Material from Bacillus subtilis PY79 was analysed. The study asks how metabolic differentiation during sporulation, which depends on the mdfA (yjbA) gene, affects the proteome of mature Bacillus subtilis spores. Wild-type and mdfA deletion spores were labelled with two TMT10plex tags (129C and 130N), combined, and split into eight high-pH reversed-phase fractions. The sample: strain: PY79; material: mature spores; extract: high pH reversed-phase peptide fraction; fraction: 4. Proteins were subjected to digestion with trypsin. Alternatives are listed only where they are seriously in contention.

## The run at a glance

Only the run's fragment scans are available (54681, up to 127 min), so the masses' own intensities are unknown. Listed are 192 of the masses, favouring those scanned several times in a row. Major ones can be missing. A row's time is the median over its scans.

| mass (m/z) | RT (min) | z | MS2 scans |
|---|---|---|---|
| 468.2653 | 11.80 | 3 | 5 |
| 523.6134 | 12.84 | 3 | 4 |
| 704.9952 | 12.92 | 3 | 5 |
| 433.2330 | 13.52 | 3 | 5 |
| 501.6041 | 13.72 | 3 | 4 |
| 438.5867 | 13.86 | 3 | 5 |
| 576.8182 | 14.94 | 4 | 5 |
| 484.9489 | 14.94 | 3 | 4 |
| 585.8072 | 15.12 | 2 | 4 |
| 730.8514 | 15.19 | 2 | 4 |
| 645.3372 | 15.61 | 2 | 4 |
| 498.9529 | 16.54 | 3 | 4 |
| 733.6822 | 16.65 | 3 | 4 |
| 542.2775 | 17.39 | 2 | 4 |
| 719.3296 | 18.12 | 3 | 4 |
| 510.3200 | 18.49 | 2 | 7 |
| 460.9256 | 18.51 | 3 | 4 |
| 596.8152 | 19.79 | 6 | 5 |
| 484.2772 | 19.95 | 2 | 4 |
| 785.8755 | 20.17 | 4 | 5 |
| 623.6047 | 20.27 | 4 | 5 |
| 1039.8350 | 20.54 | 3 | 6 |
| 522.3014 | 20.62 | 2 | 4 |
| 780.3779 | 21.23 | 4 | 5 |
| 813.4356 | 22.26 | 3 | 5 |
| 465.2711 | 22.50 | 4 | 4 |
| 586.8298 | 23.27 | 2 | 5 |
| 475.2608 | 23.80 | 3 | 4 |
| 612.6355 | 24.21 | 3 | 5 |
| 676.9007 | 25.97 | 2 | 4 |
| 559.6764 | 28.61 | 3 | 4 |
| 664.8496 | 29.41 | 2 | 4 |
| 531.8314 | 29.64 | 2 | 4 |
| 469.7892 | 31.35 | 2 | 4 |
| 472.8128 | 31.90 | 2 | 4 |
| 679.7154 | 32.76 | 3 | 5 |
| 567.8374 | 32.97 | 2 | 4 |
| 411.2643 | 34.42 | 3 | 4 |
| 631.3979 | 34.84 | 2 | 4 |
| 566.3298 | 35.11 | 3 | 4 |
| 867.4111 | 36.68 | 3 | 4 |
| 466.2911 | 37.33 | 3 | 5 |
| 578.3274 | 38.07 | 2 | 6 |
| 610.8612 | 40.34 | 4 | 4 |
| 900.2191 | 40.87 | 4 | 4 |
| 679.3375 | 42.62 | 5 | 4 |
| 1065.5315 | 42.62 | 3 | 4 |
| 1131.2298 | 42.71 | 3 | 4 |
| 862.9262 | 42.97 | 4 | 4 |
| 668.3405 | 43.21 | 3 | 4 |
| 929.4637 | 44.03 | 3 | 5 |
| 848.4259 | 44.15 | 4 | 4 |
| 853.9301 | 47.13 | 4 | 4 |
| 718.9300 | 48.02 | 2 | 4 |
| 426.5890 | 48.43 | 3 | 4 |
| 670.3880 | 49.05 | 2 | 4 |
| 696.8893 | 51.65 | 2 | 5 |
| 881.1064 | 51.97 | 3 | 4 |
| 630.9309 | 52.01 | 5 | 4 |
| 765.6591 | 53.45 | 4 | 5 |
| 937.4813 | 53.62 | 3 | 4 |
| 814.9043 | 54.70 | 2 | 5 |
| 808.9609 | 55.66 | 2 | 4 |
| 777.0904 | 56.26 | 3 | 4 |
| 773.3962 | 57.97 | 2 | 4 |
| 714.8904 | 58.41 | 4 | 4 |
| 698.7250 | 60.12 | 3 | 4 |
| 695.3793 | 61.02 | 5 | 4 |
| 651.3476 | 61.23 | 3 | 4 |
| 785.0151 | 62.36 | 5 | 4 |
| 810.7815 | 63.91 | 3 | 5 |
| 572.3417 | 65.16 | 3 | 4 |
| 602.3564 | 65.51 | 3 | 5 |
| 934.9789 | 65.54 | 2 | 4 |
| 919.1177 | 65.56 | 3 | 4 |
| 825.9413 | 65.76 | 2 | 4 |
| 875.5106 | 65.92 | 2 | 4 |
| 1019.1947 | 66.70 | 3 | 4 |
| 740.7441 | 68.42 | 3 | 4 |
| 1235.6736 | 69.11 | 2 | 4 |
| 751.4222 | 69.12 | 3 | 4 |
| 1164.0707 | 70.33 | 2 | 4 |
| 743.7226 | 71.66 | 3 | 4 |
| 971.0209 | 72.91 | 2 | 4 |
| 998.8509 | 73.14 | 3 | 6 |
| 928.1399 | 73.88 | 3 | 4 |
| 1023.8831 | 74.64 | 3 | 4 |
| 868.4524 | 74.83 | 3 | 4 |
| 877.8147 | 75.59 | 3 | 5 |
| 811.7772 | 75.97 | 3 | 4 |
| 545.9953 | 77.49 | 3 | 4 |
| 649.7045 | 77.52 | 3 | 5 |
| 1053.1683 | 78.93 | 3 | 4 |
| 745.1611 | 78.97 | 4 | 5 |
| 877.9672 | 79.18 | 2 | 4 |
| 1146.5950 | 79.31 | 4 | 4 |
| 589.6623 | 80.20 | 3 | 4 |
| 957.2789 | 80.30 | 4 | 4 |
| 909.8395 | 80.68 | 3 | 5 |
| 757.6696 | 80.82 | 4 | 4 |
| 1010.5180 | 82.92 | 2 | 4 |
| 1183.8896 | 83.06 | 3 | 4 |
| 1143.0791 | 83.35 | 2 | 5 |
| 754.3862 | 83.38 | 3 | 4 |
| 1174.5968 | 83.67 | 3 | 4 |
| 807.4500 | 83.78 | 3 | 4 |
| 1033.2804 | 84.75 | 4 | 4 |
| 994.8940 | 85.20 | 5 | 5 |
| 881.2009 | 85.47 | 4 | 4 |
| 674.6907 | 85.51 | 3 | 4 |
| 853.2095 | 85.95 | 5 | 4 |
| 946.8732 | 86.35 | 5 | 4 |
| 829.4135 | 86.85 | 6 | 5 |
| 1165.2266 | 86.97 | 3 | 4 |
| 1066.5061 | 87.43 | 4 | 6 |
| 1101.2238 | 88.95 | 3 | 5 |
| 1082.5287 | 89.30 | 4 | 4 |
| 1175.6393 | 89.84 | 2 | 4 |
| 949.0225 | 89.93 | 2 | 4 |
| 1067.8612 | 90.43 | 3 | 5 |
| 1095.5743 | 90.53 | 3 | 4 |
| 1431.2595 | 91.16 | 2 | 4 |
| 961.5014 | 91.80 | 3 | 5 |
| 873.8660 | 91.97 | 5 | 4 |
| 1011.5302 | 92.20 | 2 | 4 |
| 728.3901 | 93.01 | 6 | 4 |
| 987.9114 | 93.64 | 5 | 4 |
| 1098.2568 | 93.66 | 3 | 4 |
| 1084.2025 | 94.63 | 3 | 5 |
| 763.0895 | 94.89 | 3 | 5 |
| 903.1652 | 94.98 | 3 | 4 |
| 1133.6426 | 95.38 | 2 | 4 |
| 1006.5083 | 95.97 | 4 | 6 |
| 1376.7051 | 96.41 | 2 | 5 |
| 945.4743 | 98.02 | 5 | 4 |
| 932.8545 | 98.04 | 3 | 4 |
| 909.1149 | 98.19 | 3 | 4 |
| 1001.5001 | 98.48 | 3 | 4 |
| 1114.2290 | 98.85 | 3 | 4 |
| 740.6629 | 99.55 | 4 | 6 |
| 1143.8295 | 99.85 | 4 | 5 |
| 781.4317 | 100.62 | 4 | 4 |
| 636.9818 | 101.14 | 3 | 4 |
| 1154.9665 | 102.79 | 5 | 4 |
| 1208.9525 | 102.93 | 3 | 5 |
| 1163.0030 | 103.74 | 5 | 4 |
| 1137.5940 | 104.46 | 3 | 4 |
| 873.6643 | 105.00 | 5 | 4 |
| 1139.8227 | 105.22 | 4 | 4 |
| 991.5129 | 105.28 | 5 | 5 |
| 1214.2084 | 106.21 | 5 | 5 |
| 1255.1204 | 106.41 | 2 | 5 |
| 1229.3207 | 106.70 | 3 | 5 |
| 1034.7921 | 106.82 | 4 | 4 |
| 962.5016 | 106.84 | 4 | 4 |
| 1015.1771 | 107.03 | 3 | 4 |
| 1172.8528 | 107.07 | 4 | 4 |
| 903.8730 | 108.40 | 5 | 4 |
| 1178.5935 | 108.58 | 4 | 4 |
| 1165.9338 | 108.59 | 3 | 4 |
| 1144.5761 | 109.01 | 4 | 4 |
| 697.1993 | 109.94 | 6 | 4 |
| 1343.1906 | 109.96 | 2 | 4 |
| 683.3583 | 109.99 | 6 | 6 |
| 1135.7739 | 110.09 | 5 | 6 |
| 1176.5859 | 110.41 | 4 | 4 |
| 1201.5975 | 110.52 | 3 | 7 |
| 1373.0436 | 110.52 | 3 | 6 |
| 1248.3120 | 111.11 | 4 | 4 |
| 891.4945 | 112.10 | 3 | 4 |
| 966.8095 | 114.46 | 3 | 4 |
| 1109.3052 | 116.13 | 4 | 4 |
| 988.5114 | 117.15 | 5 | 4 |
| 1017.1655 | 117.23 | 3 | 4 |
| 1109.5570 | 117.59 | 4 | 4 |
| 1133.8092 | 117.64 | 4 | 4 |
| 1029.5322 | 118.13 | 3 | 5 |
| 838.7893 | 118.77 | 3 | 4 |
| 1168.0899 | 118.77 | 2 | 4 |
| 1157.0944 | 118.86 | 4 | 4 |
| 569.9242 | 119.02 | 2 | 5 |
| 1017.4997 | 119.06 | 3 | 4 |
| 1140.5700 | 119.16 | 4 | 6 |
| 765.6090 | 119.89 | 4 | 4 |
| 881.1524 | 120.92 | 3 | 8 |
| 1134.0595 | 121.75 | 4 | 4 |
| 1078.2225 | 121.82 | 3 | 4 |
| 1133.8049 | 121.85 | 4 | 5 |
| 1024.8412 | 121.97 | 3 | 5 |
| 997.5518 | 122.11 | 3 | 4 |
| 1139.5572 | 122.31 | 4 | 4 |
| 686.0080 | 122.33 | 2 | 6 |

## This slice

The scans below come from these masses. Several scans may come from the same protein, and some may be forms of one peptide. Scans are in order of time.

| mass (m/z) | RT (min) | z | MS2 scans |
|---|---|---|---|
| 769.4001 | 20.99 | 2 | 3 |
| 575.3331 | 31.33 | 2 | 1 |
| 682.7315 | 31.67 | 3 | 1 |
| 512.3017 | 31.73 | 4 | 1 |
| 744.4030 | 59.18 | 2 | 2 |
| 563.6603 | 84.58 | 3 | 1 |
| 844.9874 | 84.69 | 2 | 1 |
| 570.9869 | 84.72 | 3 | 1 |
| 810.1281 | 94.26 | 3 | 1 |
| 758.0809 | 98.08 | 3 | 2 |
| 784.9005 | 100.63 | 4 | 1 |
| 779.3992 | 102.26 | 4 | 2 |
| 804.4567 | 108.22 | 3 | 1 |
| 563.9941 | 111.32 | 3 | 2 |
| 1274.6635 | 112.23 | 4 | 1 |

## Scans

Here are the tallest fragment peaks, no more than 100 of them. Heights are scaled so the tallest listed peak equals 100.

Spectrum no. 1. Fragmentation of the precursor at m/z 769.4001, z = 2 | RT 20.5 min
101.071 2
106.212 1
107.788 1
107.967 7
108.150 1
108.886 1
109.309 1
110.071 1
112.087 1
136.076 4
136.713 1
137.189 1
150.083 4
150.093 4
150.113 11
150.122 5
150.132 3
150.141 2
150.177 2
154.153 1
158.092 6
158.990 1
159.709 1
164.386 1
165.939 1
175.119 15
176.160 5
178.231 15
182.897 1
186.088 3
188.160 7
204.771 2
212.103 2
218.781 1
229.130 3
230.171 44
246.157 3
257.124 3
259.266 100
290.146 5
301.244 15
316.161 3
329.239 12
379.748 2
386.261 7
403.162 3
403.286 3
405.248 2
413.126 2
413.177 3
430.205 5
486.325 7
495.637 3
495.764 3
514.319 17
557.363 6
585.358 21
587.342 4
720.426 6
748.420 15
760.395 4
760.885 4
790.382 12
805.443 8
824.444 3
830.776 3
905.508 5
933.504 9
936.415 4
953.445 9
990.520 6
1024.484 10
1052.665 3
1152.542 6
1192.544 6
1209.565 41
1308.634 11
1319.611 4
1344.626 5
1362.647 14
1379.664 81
Marked peaks: 101.071 -> imm. Q, 112.087 -> imm. R-NH3, 136.076 -> imm. Y, 158.092 -> y1-NH3, 175.119 -> y1, 229.130 -> y2-NH3, 230.171 -> whole tag, 246.157 -> y2, 257.124 -> internal-GQA, 301.244 -> a1, 316.161 -> y3-NH3, 329.239 -> b1, 386.261 -> b2, 430.205 -> y4-NH3, 486.325 -> a3, 514.319 -> b3, 557.363 -> a4, 585.358 -> b4, 720.426 -> a5, 748.420 -> b5, 760.395 -> precursor-H2O++, 760.885 -> precursor-NH3++, 790.382 -> y8, 805.443 -> b6, 905.508 -> a7, 933.504 -> b7, 936.415 -> y9-NH3, 953.445 -> y9, 990.520 -> b8, 1024.484 -> y10, 1152.542 -> y11, 1192.544 -> y12-NH3, 1209.565 -> y12
Assignment: (tmt)-VGQAYGQGTNSAR (99%)
From: Probable cytosol aminopeptidase (pepA, O32106)

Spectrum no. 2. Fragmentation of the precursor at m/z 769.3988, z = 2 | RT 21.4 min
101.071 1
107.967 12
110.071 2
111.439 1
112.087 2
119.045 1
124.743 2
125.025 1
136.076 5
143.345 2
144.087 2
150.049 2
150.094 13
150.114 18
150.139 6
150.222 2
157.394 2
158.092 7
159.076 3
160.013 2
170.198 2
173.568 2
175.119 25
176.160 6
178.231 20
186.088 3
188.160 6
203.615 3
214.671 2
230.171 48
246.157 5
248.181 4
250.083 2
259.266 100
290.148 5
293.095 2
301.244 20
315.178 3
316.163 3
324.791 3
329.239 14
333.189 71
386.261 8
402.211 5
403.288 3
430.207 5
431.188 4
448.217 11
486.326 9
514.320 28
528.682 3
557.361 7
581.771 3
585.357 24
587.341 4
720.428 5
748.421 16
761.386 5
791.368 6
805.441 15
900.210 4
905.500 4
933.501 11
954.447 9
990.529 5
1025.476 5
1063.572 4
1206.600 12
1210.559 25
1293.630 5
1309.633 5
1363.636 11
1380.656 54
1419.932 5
The same precursor as scan 1. Recurring here: scan 1's b3, b4, b5, b6, b7, b8, y1 and y2.
Marked peaks: 101.071 -> imm. Q, 112.087 -> imm. R-NH3, 136.076 -> imm. Y, 158.092 -> y1-NH3, 175.119 -> y1, 230.171 -> whole tag, 246.157 -> y2, 301.244 -> a1, 315.178 -> y3-H2O, 316.163 -> y3-NH3, 329.239 -> b1, 333.189 -> y3, 386.261 -> b2, 430.207 -> y4-NH3, 486.326 -> a3, 514.320 -> b3, 557.361 -> a4, 585.357 -> b4, 720.428 -> a5, 748.421 -> b5, 805.441 -> b6, 905.500 -> a7, 933.501 -> b7, 990.529 -> b8
Assignment: (tmt)-VGQAYGQGTNSAR (99%)
From: Probable cytosol aminopeptidase (pepA, O32106)

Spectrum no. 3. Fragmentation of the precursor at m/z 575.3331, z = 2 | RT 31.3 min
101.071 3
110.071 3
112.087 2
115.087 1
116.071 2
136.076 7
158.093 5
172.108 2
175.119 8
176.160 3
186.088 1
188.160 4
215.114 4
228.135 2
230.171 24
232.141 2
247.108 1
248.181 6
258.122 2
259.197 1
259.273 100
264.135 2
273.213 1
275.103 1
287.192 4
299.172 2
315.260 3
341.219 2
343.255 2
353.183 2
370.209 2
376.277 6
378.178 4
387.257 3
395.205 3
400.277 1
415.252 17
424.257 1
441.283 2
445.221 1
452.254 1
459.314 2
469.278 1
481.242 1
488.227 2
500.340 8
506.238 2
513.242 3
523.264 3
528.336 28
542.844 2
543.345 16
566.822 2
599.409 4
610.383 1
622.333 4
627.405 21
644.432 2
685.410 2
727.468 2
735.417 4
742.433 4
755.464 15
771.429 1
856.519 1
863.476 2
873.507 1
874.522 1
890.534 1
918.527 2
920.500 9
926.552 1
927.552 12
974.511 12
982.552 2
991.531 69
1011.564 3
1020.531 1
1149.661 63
Marked peaks: 101.071 -> imm. Q, 112.087 -> imm. R-NH3, 158.093 -> y1-NH3, 175.119 -> y1, 230.171 -> whole tag, 259.197 -> a1, 287.192 -> b1, 341.219 -> internal-QLV, 387.257 -> a2, 415.252 -> b2, 500.340 -> a3, 506.238 -> y4-NH3, 523.264 -> y4, 528.336 -> b3, 566.822 -> precursor-NH3++, 599.409 -> a4, 610.383 -> b4-NH3, 622.333 -> y5, 627.405 -> b4, 735.417 -> y6, 863.476 -> y7, 1149.661 -> precursor
Assignment: (tmt)-GQLVSFNR (20%); or (tmt)-GQVLSFNR (15%)
The order of two neighbouring residues is in doubt.

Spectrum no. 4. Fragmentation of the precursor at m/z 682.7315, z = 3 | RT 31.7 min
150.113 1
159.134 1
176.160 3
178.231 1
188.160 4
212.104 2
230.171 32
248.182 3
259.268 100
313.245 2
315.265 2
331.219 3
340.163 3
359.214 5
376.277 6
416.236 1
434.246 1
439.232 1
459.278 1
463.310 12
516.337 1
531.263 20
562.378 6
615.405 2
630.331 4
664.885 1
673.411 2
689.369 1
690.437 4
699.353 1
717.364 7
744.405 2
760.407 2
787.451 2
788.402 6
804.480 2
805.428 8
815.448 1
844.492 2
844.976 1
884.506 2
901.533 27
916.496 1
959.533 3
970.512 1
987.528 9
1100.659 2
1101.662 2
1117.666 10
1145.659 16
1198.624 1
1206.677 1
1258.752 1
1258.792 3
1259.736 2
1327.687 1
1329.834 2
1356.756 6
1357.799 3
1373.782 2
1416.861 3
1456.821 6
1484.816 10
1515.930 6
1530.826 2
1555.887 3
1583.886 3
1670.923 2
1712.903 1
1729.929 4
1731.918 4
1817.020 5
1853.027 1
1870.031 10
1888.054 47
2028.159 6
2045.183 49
Marked peaks: 230.171 -> whole tag, 331.219 -> a1, 340.163 -> internal-PNQ, 359.214 -> b1, 376.277 -> y1, 416.236 -> b2, 439.232 -> internal-PNQV, 463.310 -> y2, 516.337 -> internal-SAK(tmt), 531.263 -> b3, 562.378 -> y3, 615.405 -> internal-VSAK(tmt), 630.331 -> b4, 673.411 -> y4-NH3, 689.369 -> a5, 690.437 -> y4, 699.353 -> b5-H2O, 717.364 -> b5, 760.407 -> a6, 787.451 -> y5-NH3, 788.402 -> b6, 804.480 -> y5, 844.492 -> y12++, 884.506 -> y6-NH3, 901.533 -> y6, 1117.666 -> a7, 1145.659 -> b7, 1258.792 -> y7, 1329.834 -> y8, 1356.756 -> b9, 1416.861 -> y9, 1456.821 -> a10, 1484.816 -> b10, 1515.930 -> y10, 1555.887 -> a11, 1583.886 -> b11, 1670.923 -> b12
Assignment: (tmt)-EGDVSAK(tmt)PNQVSK(tmt) (99%)
From: Probable cytosol aminopeptidase (pepA, O32106)

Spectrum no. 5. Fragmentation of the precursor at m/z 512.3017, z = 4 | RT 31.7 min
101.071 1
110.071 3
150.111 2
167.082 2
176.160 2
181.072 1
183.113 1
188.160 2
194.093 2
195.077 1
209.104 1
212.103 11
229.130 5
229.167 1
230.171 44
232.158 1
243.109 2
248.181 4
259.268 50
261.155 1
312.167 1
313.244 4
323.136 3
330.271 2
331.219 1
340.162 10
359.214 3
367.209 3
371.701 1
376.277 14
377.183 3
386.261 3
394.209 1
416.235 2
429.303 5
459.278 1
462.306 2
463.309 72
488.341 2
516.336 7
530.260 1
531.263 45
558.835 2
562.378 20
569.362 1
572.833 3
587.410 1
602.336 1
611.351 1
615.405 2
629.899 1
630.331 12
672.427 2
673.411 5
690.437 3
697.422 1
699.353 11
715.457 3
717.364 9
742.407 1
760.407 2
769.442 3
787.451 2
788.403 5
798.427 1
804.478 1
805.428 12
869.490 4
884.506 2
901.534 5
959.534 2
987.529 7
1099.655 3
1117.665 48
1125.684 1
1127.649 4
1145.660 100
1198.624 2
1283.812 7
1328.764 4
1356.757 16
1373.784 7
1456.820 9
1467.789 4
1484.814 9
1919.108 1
Same neutral mass as scan 4, at another charge and at about the same time. Recurring here: scan 4's b9, b10, y1, y2, y3, y4, y5 and y6.
Marked peaks: 101.071 -> imm. Q, 212.103 -> internal-PN, 230.171 -> whole tag, 232.158 -> y2++, 243.109 -> internal-NQ, 331.219 -> a1, 340.162 -> internal-PNQ, 359.214 -> b1, 376.277 -> y1, 416.235 -> b2, 429.303 -> internal-AK(tmt), 463.309 -> y2, 516.336 -> internal-SAK(tmt), 531.263 -> b3, 562.378 -> y3, 569.362 -> internal-K(tmt)PN, 602.336 -> a4, 615.405 -> internal-VSAK(tmt), 629.899 -> y7++, 630.331 -> b4, 672.427 -> y4-H2O, 673.411 -> y4-NH3, 690.437 -> y4, 697.422 -> internal-K(tmt)PNQ, 699.353 -> b5-H2O, 717.364 -> b5, 760.407 -> a6, 787.451 -> y5-NH3, 788.403 -> b6, 804.478 -> y5, 884.506 -> y6-NH3, 901.534 -> y6, 1117.665 -> a7, 1127.649 -> b7-H2O, 1145.660 -> b7, 1328.764 -> a9, 1356.757 -> b9, 1456.820 -> a10, 1467.789 -> b10-NH3, 1484.814 -> b10
Assignment: (tmt)-EGDVSAK(tmt)PNQVSK(tmt) (99%)
From: Probable cytosol aminopeptidase (pepA, O32106)

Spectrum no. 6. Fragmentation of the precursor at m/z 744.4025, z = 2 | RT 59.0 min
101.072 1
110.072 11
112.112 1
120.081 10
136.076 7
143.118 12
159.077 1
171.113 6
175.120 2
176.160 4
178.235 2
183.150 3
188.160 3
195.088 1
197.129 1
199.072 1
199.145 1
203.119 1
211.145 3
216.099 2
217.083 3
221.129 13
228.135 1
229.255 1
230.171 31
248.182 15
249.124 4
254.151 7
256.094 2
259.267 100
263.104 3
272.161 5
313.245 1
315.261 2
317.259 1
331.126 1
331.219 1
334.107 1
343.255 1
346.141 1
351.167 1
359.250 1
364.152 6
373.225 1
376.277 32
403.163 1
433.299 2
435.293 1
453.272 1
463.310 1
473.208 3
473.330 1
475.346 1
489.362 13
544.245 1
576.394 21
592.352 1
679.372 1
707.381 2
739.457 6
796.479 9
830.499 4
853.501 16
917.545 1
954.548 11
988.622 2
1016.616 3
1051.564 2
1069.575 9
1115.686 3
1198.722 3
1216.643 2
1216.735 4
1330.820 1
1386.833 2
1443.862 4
Marked peaks: 120.081 -> imm. F, 136.076 -> imm. Y, 143.118 -> a2, 171.113 -> b2, 216.099 -> internal-TGG, 230.171 -> whole tag, 254.151 -> b3-H2O, 272.161 -> b3, 331.126 -> internal-DTGG, 346.141 -> internal-TFD-H2O, 359.250 -> y1-NH3, 364.152 -> internal-TFD, 376.277 -> y1, 489.362 -> y2, 576.394 -> y3, 707.381 -> y11-NH3++, 739.457 -> y4, 796.479 -> y5, 853.501 -> y6, 954.548 -> y7, 1051.564 -> y8-H2O, 1069.575 -> y8, 1216.643 -> y9
Assignment: GITFDTGGYSIK(tmt) (99%)
From: Probable cytosol aminopeptidase (pepA, O32106)

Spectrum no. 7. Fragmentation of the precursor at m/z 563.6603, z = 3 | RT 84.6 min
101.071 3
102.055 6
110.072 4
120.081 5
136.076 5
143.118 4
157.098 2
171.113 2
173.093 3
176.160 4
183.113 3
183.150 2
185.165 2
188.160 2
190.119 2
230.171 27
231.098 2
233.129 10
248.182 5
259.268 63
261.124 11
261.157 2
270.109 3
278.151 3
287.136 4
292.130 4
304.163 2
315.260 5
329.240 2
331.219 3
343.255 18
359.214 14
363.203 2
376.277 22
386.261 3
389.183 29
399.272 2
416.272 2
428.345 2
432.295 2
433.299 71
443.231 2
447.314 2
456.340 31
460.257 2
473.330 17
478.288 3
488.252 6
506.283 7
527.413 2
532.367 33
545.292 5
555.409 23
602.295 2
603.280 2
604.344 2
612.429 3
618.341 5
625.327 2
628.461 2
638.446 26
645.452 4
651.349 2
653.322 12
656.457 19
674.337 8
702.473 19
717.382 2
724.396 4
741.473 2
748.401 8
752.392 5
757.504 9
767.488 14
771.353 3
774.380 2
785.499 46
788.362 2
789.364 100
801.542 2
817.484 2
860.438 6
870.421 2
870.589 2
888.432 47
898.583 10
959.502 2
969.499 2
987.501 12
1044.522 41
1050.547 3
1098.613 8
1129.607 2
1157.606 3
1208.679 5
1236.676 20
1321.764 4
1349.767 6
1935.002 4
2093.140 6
Marked peaks: 102.055 -> imm. E, 230.171 -> whole tag, 331.219 -> a1, 359.214 -> b1, 376.277 -> y1, 416.272 -> y2-NH3, 433.299 -> y2, 532.367 -> y3, 545.292 -> b2, 645.452 -> y4, 674.337 -> b3, 702.473 -> y5, 771.353 -> b4-H2O, 789.364 -> b4, 801.542 -> y6, 860.438 -> a5, 870.421 -> b5-H2O, 888.432 -> b5, 959.502 -> a6, 969.499 -> b6-H2O, 987.501 -> b6, 1044.522 -> b7, 1129.607 -> a8, 1157.606 -> b8
Assignment: (tmt)-EWEDVVGLVGK(tmt) (99%)
From: Probable cytosol aminopeptidase (pepA, O32106)

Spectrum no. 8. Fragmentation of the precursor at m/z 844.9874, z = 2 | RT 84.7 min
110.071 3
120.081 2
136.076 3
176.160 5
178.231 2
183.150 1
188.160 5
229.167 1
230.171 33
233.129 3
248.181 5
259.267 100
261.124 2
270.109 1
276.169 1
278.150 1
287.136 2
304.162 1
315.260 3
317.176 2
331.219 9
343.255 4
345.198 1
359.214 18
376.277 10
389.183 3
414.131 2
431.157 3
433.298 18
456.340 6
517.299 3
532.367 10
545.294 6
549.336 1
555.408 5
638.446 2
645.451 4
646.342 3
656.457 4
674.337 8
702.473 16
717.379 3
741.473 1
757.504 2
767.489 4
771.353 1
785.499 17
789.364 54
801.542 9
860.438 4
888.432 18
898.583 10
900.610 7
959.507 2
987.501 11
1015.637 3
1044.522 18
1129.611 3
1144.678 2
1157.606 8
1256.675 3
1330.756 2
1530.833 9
Same neutral mass as scan 7, in a different charge state and at about the same time. The peaks in common include scan 7's b7, b8, y1, y2, y3, y4, y5 and y6.
Marked peaks: 230.171 -> whole tag, 331.219 -> a1, 359.214 -> b1, 376.277 -> y1, 431.157 -> internal-WED, 433.298 -> y2, 517.299 -> a2, 532.367 -> y3, 545.294 -> b2, 645.451 -> y4, 646.342 -> a3, 674.337 -> b3, 702.473 -> y5, 771.353 -> b4-H2O, 789.364 -> b4, 801.542 -> y6, 860.438 -> a5, 888.432 -> b5, 900.610 -> y7, 959.507 -> a6, 987.501 -> b6, 1015.637 -> y8, 1044.522 -> b7, 1129.611 -> a8, 1144.678 -> y9, 1157.606 -> b8, 1256.675 -> b9, 1330.756 -> y10
Assignment: (tmt)-EWEDVVGLVGK(tmt) (99%)
From: Probable cytosol aminopeptidase (pepA, O32106)

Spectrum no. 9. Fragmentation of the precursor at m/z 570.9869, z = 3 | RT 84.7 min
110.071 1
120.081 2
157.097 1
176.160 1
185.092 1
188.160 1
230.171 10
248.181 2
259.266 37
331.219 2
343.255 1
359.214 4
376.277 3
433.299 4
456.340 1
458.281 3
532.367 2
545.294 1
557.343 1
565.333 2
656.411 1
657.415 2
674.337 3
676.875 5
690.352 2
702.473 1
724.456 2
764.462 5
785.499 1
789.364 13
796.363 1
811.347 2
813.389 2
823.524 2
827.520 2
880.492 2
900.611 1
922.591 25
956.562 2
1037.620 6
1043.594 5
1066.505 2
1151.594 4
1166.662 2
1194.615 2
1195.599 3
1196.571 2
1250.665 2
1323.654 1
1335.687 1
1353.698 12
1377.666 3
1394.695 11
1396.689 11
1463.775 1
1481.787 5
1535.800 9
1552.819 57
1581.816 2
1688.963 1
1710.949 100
Marked peaks: 230.171 -> whole tag, 331.219 -> a1, 359.214 -> b1, 376.277 -> y1, 433.299 -> y2, 532.367 -> y3, 545.294 -> b2, 674.337 -> b3, 676.875 -> y10++, 702.473 -> y5, 811.347 -> b4, 900.611 -> y7, 1037.620 -> y8, 1066.505 -> b7, 1166.662 -> y9, 1335.687 -> b10, 1710.949 -> precursor
Assignment: (tmt)-EWEDVVGLVGK(tmt) with a sodium ion in place of a proton (+21.982 Da) (unlocalised) (40%)
From: Probable cytosol aminopeptidase (pepA, O32106), if the peptide is right

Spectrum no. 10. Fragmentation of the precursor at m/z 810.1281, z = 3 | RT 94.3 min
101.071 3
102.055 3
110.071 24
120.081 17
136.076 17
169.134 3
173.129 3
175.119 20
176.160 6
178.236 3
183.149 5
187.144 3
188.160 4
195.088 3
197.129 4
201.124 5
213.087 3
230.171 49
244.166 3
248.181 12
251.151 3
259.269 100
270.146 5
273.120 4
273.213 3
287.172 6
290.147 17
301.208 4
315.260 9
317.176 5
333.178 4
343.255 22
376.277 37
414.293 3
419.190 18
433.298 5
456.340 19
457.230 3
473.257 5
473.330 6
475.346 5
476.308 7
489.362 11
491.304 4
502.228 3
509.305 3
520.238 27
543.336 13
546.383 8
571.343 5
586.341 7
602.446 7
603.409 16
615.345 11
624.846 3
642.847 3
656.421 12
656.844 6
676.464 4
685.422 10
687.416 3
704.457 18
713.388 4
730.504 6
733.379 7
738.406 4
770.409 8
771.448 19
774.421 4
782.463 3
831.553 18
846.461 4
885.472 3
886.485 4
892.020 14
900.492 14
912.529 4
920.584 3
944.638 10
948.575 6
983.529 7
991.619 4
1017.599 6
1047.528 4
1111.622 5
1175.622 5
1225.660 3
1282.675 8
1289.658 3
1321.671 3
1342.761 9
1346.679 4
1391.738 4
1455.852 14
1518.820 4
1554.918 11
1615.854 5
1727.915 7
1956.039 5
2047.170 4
Marked peaks: 101.071 -> imm. Q, 102.055 -> imm. E, 110.071 -> imm. H, 230.171 -> whole tag, 273.213 -> a1, 301.208 -> b1, 376.277 -> y1, 414.293 -> b2, 489.362 -> y2, 543.336 -> b3, 602.446 -> y3, 656.421 -> b4, 730.504 -> y4, 771.448 -> b5, 831.553 -> y5, 886.485 -> y13++, 900.492 -> b6, 944.638 -> y6, 983.529 -> b7-CH4SO, 1047.528 -> b7, 1225.660 -> b9-CH4SO, 1282.675 -> b10-CH4SO, 1289.658 -> b9, 1346.679 -> b10
Assignment: (tmt)-ALEIDEM(ox)LEGHLTQLLK(tmt) via the M+1 peak (99%)
From: Probable cytosol aminopeptidase (pepA, O32106)

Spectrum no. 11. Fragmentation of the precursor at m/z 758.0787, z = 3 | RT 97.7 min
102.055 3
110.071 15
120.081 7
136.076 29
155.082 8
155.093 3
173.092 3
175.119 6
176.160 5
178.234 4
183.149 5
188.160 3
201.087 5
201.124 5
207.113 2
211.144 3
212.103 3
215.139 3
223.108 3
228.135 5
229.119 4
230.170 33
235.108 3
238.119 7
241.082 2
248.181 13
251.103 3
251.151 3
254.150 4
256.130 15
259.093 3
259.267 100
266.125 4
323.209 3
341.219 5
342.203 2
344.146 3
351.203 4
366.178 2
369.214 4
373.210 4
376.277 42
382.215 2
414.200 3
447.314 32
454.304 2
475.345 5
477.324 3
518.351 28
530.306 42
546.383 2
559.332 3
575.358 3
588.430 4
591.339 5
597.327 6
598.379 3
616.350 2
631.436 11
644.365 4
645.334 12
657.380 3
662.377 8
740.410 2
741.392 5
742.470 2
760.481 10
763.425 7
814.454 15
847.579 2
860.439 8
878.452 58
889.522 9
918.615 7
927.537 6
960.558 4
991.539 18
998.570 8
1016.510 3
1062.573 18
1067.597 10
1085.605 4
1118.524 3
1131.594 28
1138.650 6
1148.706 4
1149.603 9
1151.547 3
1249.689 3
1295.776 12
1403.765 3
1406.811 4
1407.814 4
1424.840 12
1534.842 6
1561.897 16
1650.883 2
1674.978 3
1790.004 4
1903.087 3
Marked peaks: 102.055 -> imm. E, 136.076 -> imm. Y, 230.170 -> whole tag, 376.277 -> y1, 447.314 -> y2, 518.351 -> y3, 591.339 -> b3, 598.379 -> b4-CH4SO, 631.436 -> y4, 644.365 -> b4-H2O, 662.377 -> b4, 742.470 -> y5-H2O, 760.481 -> y5, 763.425 -> b5, 814.454 -> b6-CH4SO, 860.439 -> b6-H2O, 878.452 -> b6, 889.522 -> y6, 927.537 -> b7-CH4SO, 960.558 -> y7, 991.539 -> b7, 998.570 -> b8-CH4SO, 1062.573 -> b8, 1085.605 -> b9-CH4SO, 1131.594 -> b9-H2O, 1149.603 -> b9
Assignment: (tmt)-M(ox)LTATDLASYAEELAAK(tmt) (99%)
From: Probable cytosol aminopeptidase (pepA, O32106)

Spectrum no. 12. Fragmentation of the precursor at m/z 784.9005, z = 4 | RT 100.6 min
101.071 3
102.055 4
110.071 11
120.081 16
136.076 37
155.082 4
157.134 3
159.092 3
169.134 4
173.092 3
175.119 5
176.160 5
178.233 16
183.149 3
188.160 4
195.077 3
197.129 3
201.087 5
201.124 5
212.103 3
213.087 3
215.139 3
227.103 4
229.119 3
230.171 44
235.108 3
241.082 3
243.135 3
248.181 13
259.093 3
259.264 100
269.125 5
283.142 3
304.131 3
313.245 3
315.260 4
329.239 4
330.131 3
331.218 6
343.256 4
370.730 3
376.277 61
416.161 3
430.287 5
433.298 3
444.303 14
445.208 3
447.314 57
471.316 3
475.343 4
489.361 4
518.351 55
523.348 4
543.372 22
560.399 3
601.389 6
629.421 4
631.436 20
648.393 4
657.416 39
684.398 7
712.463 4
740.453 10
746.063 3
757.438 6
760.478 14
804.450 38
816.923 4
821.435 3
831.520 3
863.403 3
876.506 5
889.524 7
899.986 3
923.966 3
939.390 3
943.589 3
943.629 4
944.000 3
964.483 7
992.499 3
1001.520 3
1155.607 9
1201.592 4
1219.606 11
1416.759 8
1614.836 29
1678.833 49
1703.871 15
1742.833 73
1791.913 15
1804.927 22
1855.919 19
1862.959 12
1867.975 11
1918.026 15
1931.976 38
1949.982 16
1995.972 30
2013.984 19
Against scan 11, this peptide measures about 864.36 Da heavier. Shared peaks include that scan's y1, y2, y3, y4, y5 and y6.
Marked peaks: 102.055 -> imm. E, 136.076 -> imm. Y, 155.082 -> internal-PG, 173.092 -> internal-TA, 197.129 -> internal-LT-H2O, 201.087 -> internal-AE, 215.139 -> internal-LT, 230.171 -> whole tag, 235.108 -> internal-YA, 241.082 -> internal-EE-H2O, 243.135 -> internal-EL, 259.093 -> internal-EE, 269.125 -> internal-PGN, 330.131 -> internal-AEE, 331.218 -> b1, 376.277 -> y1, 416.161 -> internal-NM(ox)PG, 430.287 -> y2-NH3, 444.303 -> b2, 447.314 -> y2, 518.351 -> y3, 543.372 -> b3, 629.421 -> a4, 631.436 -> y4, 657.416 -> b4, 740.453 -> b5-CH4SO, 760.478 -> y5, 804.450 -> b5, 889.524 -> y6
Assignment: (tmt)-TLVNM(ox)PGNMLTATDLASYAEELAAK(tmt) + a potassium ion in place of a proton (+37.956 Da) (site open) (90%)
From: Probable cytosol aminopeptidase (pepA, O32106)

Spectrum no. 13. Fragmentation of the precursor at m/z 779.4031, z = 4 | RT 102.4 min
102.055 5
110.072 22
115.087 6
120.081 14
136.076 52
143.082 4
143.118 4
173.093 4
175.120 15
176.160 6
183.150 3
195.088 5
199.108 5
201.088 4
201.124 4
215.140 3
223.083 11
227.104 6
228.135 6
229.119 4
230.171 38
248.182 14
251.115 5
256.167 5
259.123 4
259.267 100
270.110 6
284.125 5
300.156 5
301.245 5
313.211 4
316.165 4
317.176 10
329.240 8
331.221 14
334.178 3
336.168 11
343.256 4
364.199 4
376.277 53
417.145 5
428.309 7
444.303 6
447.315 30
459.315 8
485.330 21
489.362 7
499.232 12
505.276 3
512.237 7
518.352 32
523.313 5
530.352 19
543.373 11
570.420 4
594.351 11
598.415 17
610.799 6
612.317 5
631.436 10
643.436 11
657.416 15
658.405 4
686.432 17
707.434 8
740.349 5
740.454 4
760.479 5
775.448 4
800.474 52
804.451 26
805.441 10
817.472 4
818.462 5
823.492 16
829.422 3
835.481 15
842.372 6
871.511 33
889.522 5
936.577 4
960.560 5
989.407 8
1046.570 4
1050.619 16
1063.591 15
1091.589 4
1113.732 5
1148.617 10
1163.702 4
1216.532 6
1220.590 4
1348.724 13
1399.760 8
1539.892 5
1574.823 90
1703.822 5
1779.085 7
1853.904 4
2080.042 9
Against scan 12, this peptide measures about 21.99 Da lighter. Recurring here: that scan's b4, b5, y1, y2, y3, y4, y5 and y6.
Marked peaks: 102.055 -> imm. E, 136.076 -> imm. Y, 230.171 -> whole tag, 256.167 -> internal-LAA, 300.156 -> internal-DLA, 331.221 -> b1, 376.277 -> y1, 444.303 -> b2, 447.315 -> y2, 518.352 -> y3, 543.373 -> b3, 631.436 -> y4, 657.416 -> b4, 740.454 -> b5-CH4SO, 760.479 -> y5, 804.451 -> b5, 871.511 -> y6-H2O, 889.522 -> y6, 960.560 -> y7, 1703.822 -> b14-NH3
Assignment: (tmt)-TLVNM(ox)PGNM(ox)LTATDLASYAEELAAK(tmt) (90%)
From: Probable cytosol aminopeptidase (pepA, O32106)

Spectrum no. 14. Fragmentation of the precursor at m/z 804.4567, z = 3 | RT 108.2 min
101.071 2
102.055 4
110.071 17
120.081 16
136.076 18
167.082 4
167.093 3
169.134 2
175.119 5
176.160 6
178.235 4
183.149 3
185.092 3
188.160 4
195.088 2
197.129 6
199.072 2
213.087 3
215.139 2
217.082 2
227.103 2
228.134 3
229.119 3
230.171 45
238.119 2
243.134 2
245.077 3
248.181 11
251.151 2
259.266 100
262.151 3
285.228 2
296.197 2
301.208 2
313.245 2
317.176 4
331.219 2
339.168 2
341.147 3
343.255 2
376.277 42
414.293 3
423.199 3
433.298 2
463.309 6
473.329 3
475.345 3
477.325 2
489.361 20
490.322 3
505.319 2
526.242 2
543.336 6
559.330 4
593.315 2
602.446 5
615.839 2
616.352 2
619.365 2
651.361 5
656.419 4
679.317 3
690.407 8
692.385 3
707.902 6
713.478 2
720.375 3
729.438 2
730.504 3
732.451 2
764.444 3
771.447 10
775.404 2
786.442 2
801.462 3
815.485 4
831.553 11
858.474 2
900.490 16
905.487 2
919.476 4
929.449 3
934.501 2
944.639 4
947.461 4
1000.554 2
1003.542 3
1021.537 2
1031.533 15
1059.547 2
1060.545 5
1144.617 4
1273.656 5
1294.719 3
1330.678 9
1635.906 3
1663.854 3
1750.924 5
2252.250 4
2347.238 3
Marked peaks: 101.071 -> imm. Q, 102.055 -> imm. E, 110.071 -> imm. H, 230.171 -> whole tag, 301.208 -> b1, 376.277 -> y1, 414.293 -> b2, 489.361 -> y2, 543.336 -> b3, 602.446 -> y3, 656.419 -> b4, 713.478 -> y4-NH3, 730.504 -> y4, 771.447 -> b5, 831.553 -> y5, 900.490 -> b6, 944.639 -> y6, 1003.542 -> a7, 1031.533 -> b7, 1144.617 -> b8, 1273.656 -> b9, 1330.678 -> b10, 1663.854 -> b13-H2O
Assignment: (tmt)-ALEIDEMLEGHLTQLLK(tmt) (99%)
From: Probable cytosol aminopeptidase (pepA, O32106)

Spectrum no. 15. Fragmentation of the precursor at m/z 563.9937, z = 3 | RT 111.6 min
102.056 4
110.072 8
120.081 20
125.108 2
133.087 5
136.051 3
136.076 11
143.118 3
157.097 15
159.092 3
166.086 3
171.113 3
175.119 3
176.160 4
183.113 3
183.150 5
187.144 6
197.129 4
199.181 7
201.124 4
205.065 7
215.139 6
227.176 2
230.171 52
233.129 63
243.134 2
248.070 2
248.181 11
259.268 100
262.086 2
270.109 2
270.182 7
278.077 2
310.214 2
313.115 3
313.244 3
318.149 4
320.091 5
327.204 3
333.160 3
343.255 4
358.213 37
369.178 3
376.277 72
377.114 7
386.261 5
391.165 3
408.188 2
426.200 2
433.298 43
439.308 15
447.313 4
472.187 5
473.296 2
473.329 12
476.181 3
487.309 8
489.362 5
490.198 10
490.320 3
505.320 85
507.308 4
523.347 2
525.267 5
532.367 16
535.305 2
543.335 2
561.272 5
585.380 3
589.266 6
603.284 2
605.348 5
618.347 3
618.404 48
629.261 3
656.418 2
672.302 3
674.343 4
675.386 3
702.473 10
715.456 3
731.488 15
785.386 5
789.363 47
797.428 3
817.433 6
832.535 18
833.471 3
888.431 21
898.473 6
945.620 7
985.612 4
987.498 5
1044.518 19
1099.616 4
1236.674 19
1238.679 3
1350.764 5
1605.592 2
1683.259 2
Marked peaks: 102.056 -> imm. E, 159.092 -> imm. W, 230.171 -> whole tag, 270.182 -> internal-VGL, 327.204 -> internal-GLVG, 376.277 -> y1, 433.298 -> y2, 532.367 -> y3, 702.473 -> y5, 789.363 -> b4, 888.431 -> b5, 987.498 -> b6, 1044.518 -> b7
Assignment: (tmt)-EWEDVVGLVGK(tmt) via the M+1 peak (99%)
From: Probable cytosol aminopeptidase (pepA, O32106)

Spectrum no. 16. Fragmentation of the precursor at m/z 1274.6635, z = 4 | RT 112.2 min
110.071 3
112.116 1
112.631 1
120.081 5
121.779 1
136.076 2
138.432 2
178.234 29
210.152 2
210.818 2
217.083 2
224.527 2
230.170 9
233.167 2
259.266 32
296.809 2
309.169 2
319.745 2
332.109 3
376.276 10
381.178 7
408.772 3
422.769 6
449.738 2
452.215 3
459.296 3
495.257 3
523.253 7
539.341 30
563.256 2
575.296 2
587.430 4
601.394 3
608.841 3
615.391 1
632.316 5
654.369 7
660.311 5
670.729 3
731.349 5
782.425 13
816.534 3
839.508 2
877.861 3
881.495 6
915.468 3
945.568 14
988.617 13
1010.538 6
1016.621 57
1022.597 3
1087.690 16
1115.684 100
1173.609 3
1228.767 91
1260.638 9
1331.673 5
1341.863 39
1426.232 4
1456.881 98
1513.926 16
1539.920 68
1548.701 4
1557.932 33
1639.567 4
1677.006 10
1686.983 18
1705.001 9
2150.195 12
Marked peaks: 110.071 -> imm. H, 120.081 -> imm. F, 136.076 -> imm. Y, 217.083 -> internal-DT, 230.170 -> whole tag, 332.109 -> internal-SED, 376.276 -> y1, 381.178 -> internal-PPAD, 422.769 -> b3++, 452.215 -> internal-PPADA, 523.253 -> internal-PPADAA, 539.341 -> y2, 563.256 -> internal-PADAAH, 587.430 -> b1, 654.369 -> y3, 782.425 -> y4, 816.534 -> a3, 881.495 -> y5, 988.617 -> a5, 1010.538 -> y6, 1016.621 -> b5, 1087.690 -> a6, 1115.684 -> b6, 1173.609 -> y7, 1228.767 -> b7, 1260.638 -> y8, 1331.673 -> y9, 1341.863 -> b8, 1456.881 -> b9, 1539.920 -> b10-H2O, 1557.932 -> b10, 1677.006 -> a11, 1686.983 -> b11-H2O, 1705.001 -> b11
Assignment: (tmt)-K(tmt)QETAVLLDTFISEDVPPADAAHALAESC(cam)LLASYEVQDYK(tmt) (90%)
From: Probable cytosol aminopeptidase (pepA, O32106)

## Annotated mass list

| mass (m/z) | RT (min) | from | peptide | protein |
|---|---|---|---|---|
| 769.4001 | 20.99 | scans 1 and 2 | (tmt)-VGQAYGQGTNSAR | pepA |
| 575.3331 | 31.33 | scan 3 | (tmt)-GQLVSFNR (only a guess) | - |
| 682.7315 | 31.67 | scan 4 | (tmt)-EGDVSAK(tmt)PNQVSK(tmt) | pepA |
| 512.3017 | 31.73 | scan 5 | (tmt)-EGDVSAK(tmt)PNQVSK(tmt) | pepA |
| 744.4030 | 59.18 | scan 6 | GITFDTGGYSIK(tmt) | pepA |
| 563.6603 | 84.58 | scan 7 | (tmt)-EWEDVVGLVGK(tmt) | pepA |
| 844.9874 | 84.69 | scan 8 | (tmt)-EWEDVVGLVGK(tmt) | pepA |
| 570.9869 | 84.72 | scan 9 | (tmt)-EWEDVVGLVGK(tmt) plus a sodium ion in place of a proton (+21.982 Da), site not determined (only a guess) | pepA, if the peptide is right |
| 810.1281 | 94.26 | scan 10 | (tmt)-ALEIDEM(ox)LEGHLTQLLK(tmt) via the M+1 peak | pepA |
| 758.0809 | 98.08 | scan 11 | (tmt)-M(ox)LTATDLASYAEELAAK(tmt) | pepA |
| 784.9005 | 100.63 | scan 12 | (tmt)-TLVNM(ox)PGNMLTATDLASYAEELAAK(tmt) plus a potassium ion in place of a proton (+37.956 Da), site not determined | pepA |
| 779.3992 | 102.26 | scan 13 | (tmt)-TLVNM(ox)PGNM(ox)LTATDLASYAEELAAK(tmt) | pepA |
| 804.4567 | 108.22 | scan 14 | (tmt)-ALEIDEMLEGHLTQLLK(tmt) | pepA |
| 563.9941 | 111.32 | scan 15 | (tmt)-EWEDVVGLVGK(tmt) via the M+1 peak | pepA |
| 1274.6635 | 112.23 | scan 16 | (tmt)-K(tmt)QETAVLLDTFISEDVPPADAAHALAESC(cam)LLASYEVQDYK(tmt) | pepA |

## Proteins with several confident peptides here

- Scans 1, 2, 4, 5, 6, 7, 8, 10, 11, 12, 13, 14, 15 and 16: 8 peptides of Probable cytosol aminopeptidase (pepA, O32106). These scans cover residues 28-57, 101-140, 170-207 and 251-273 of its 500 residues. Scan 9 may belong here too.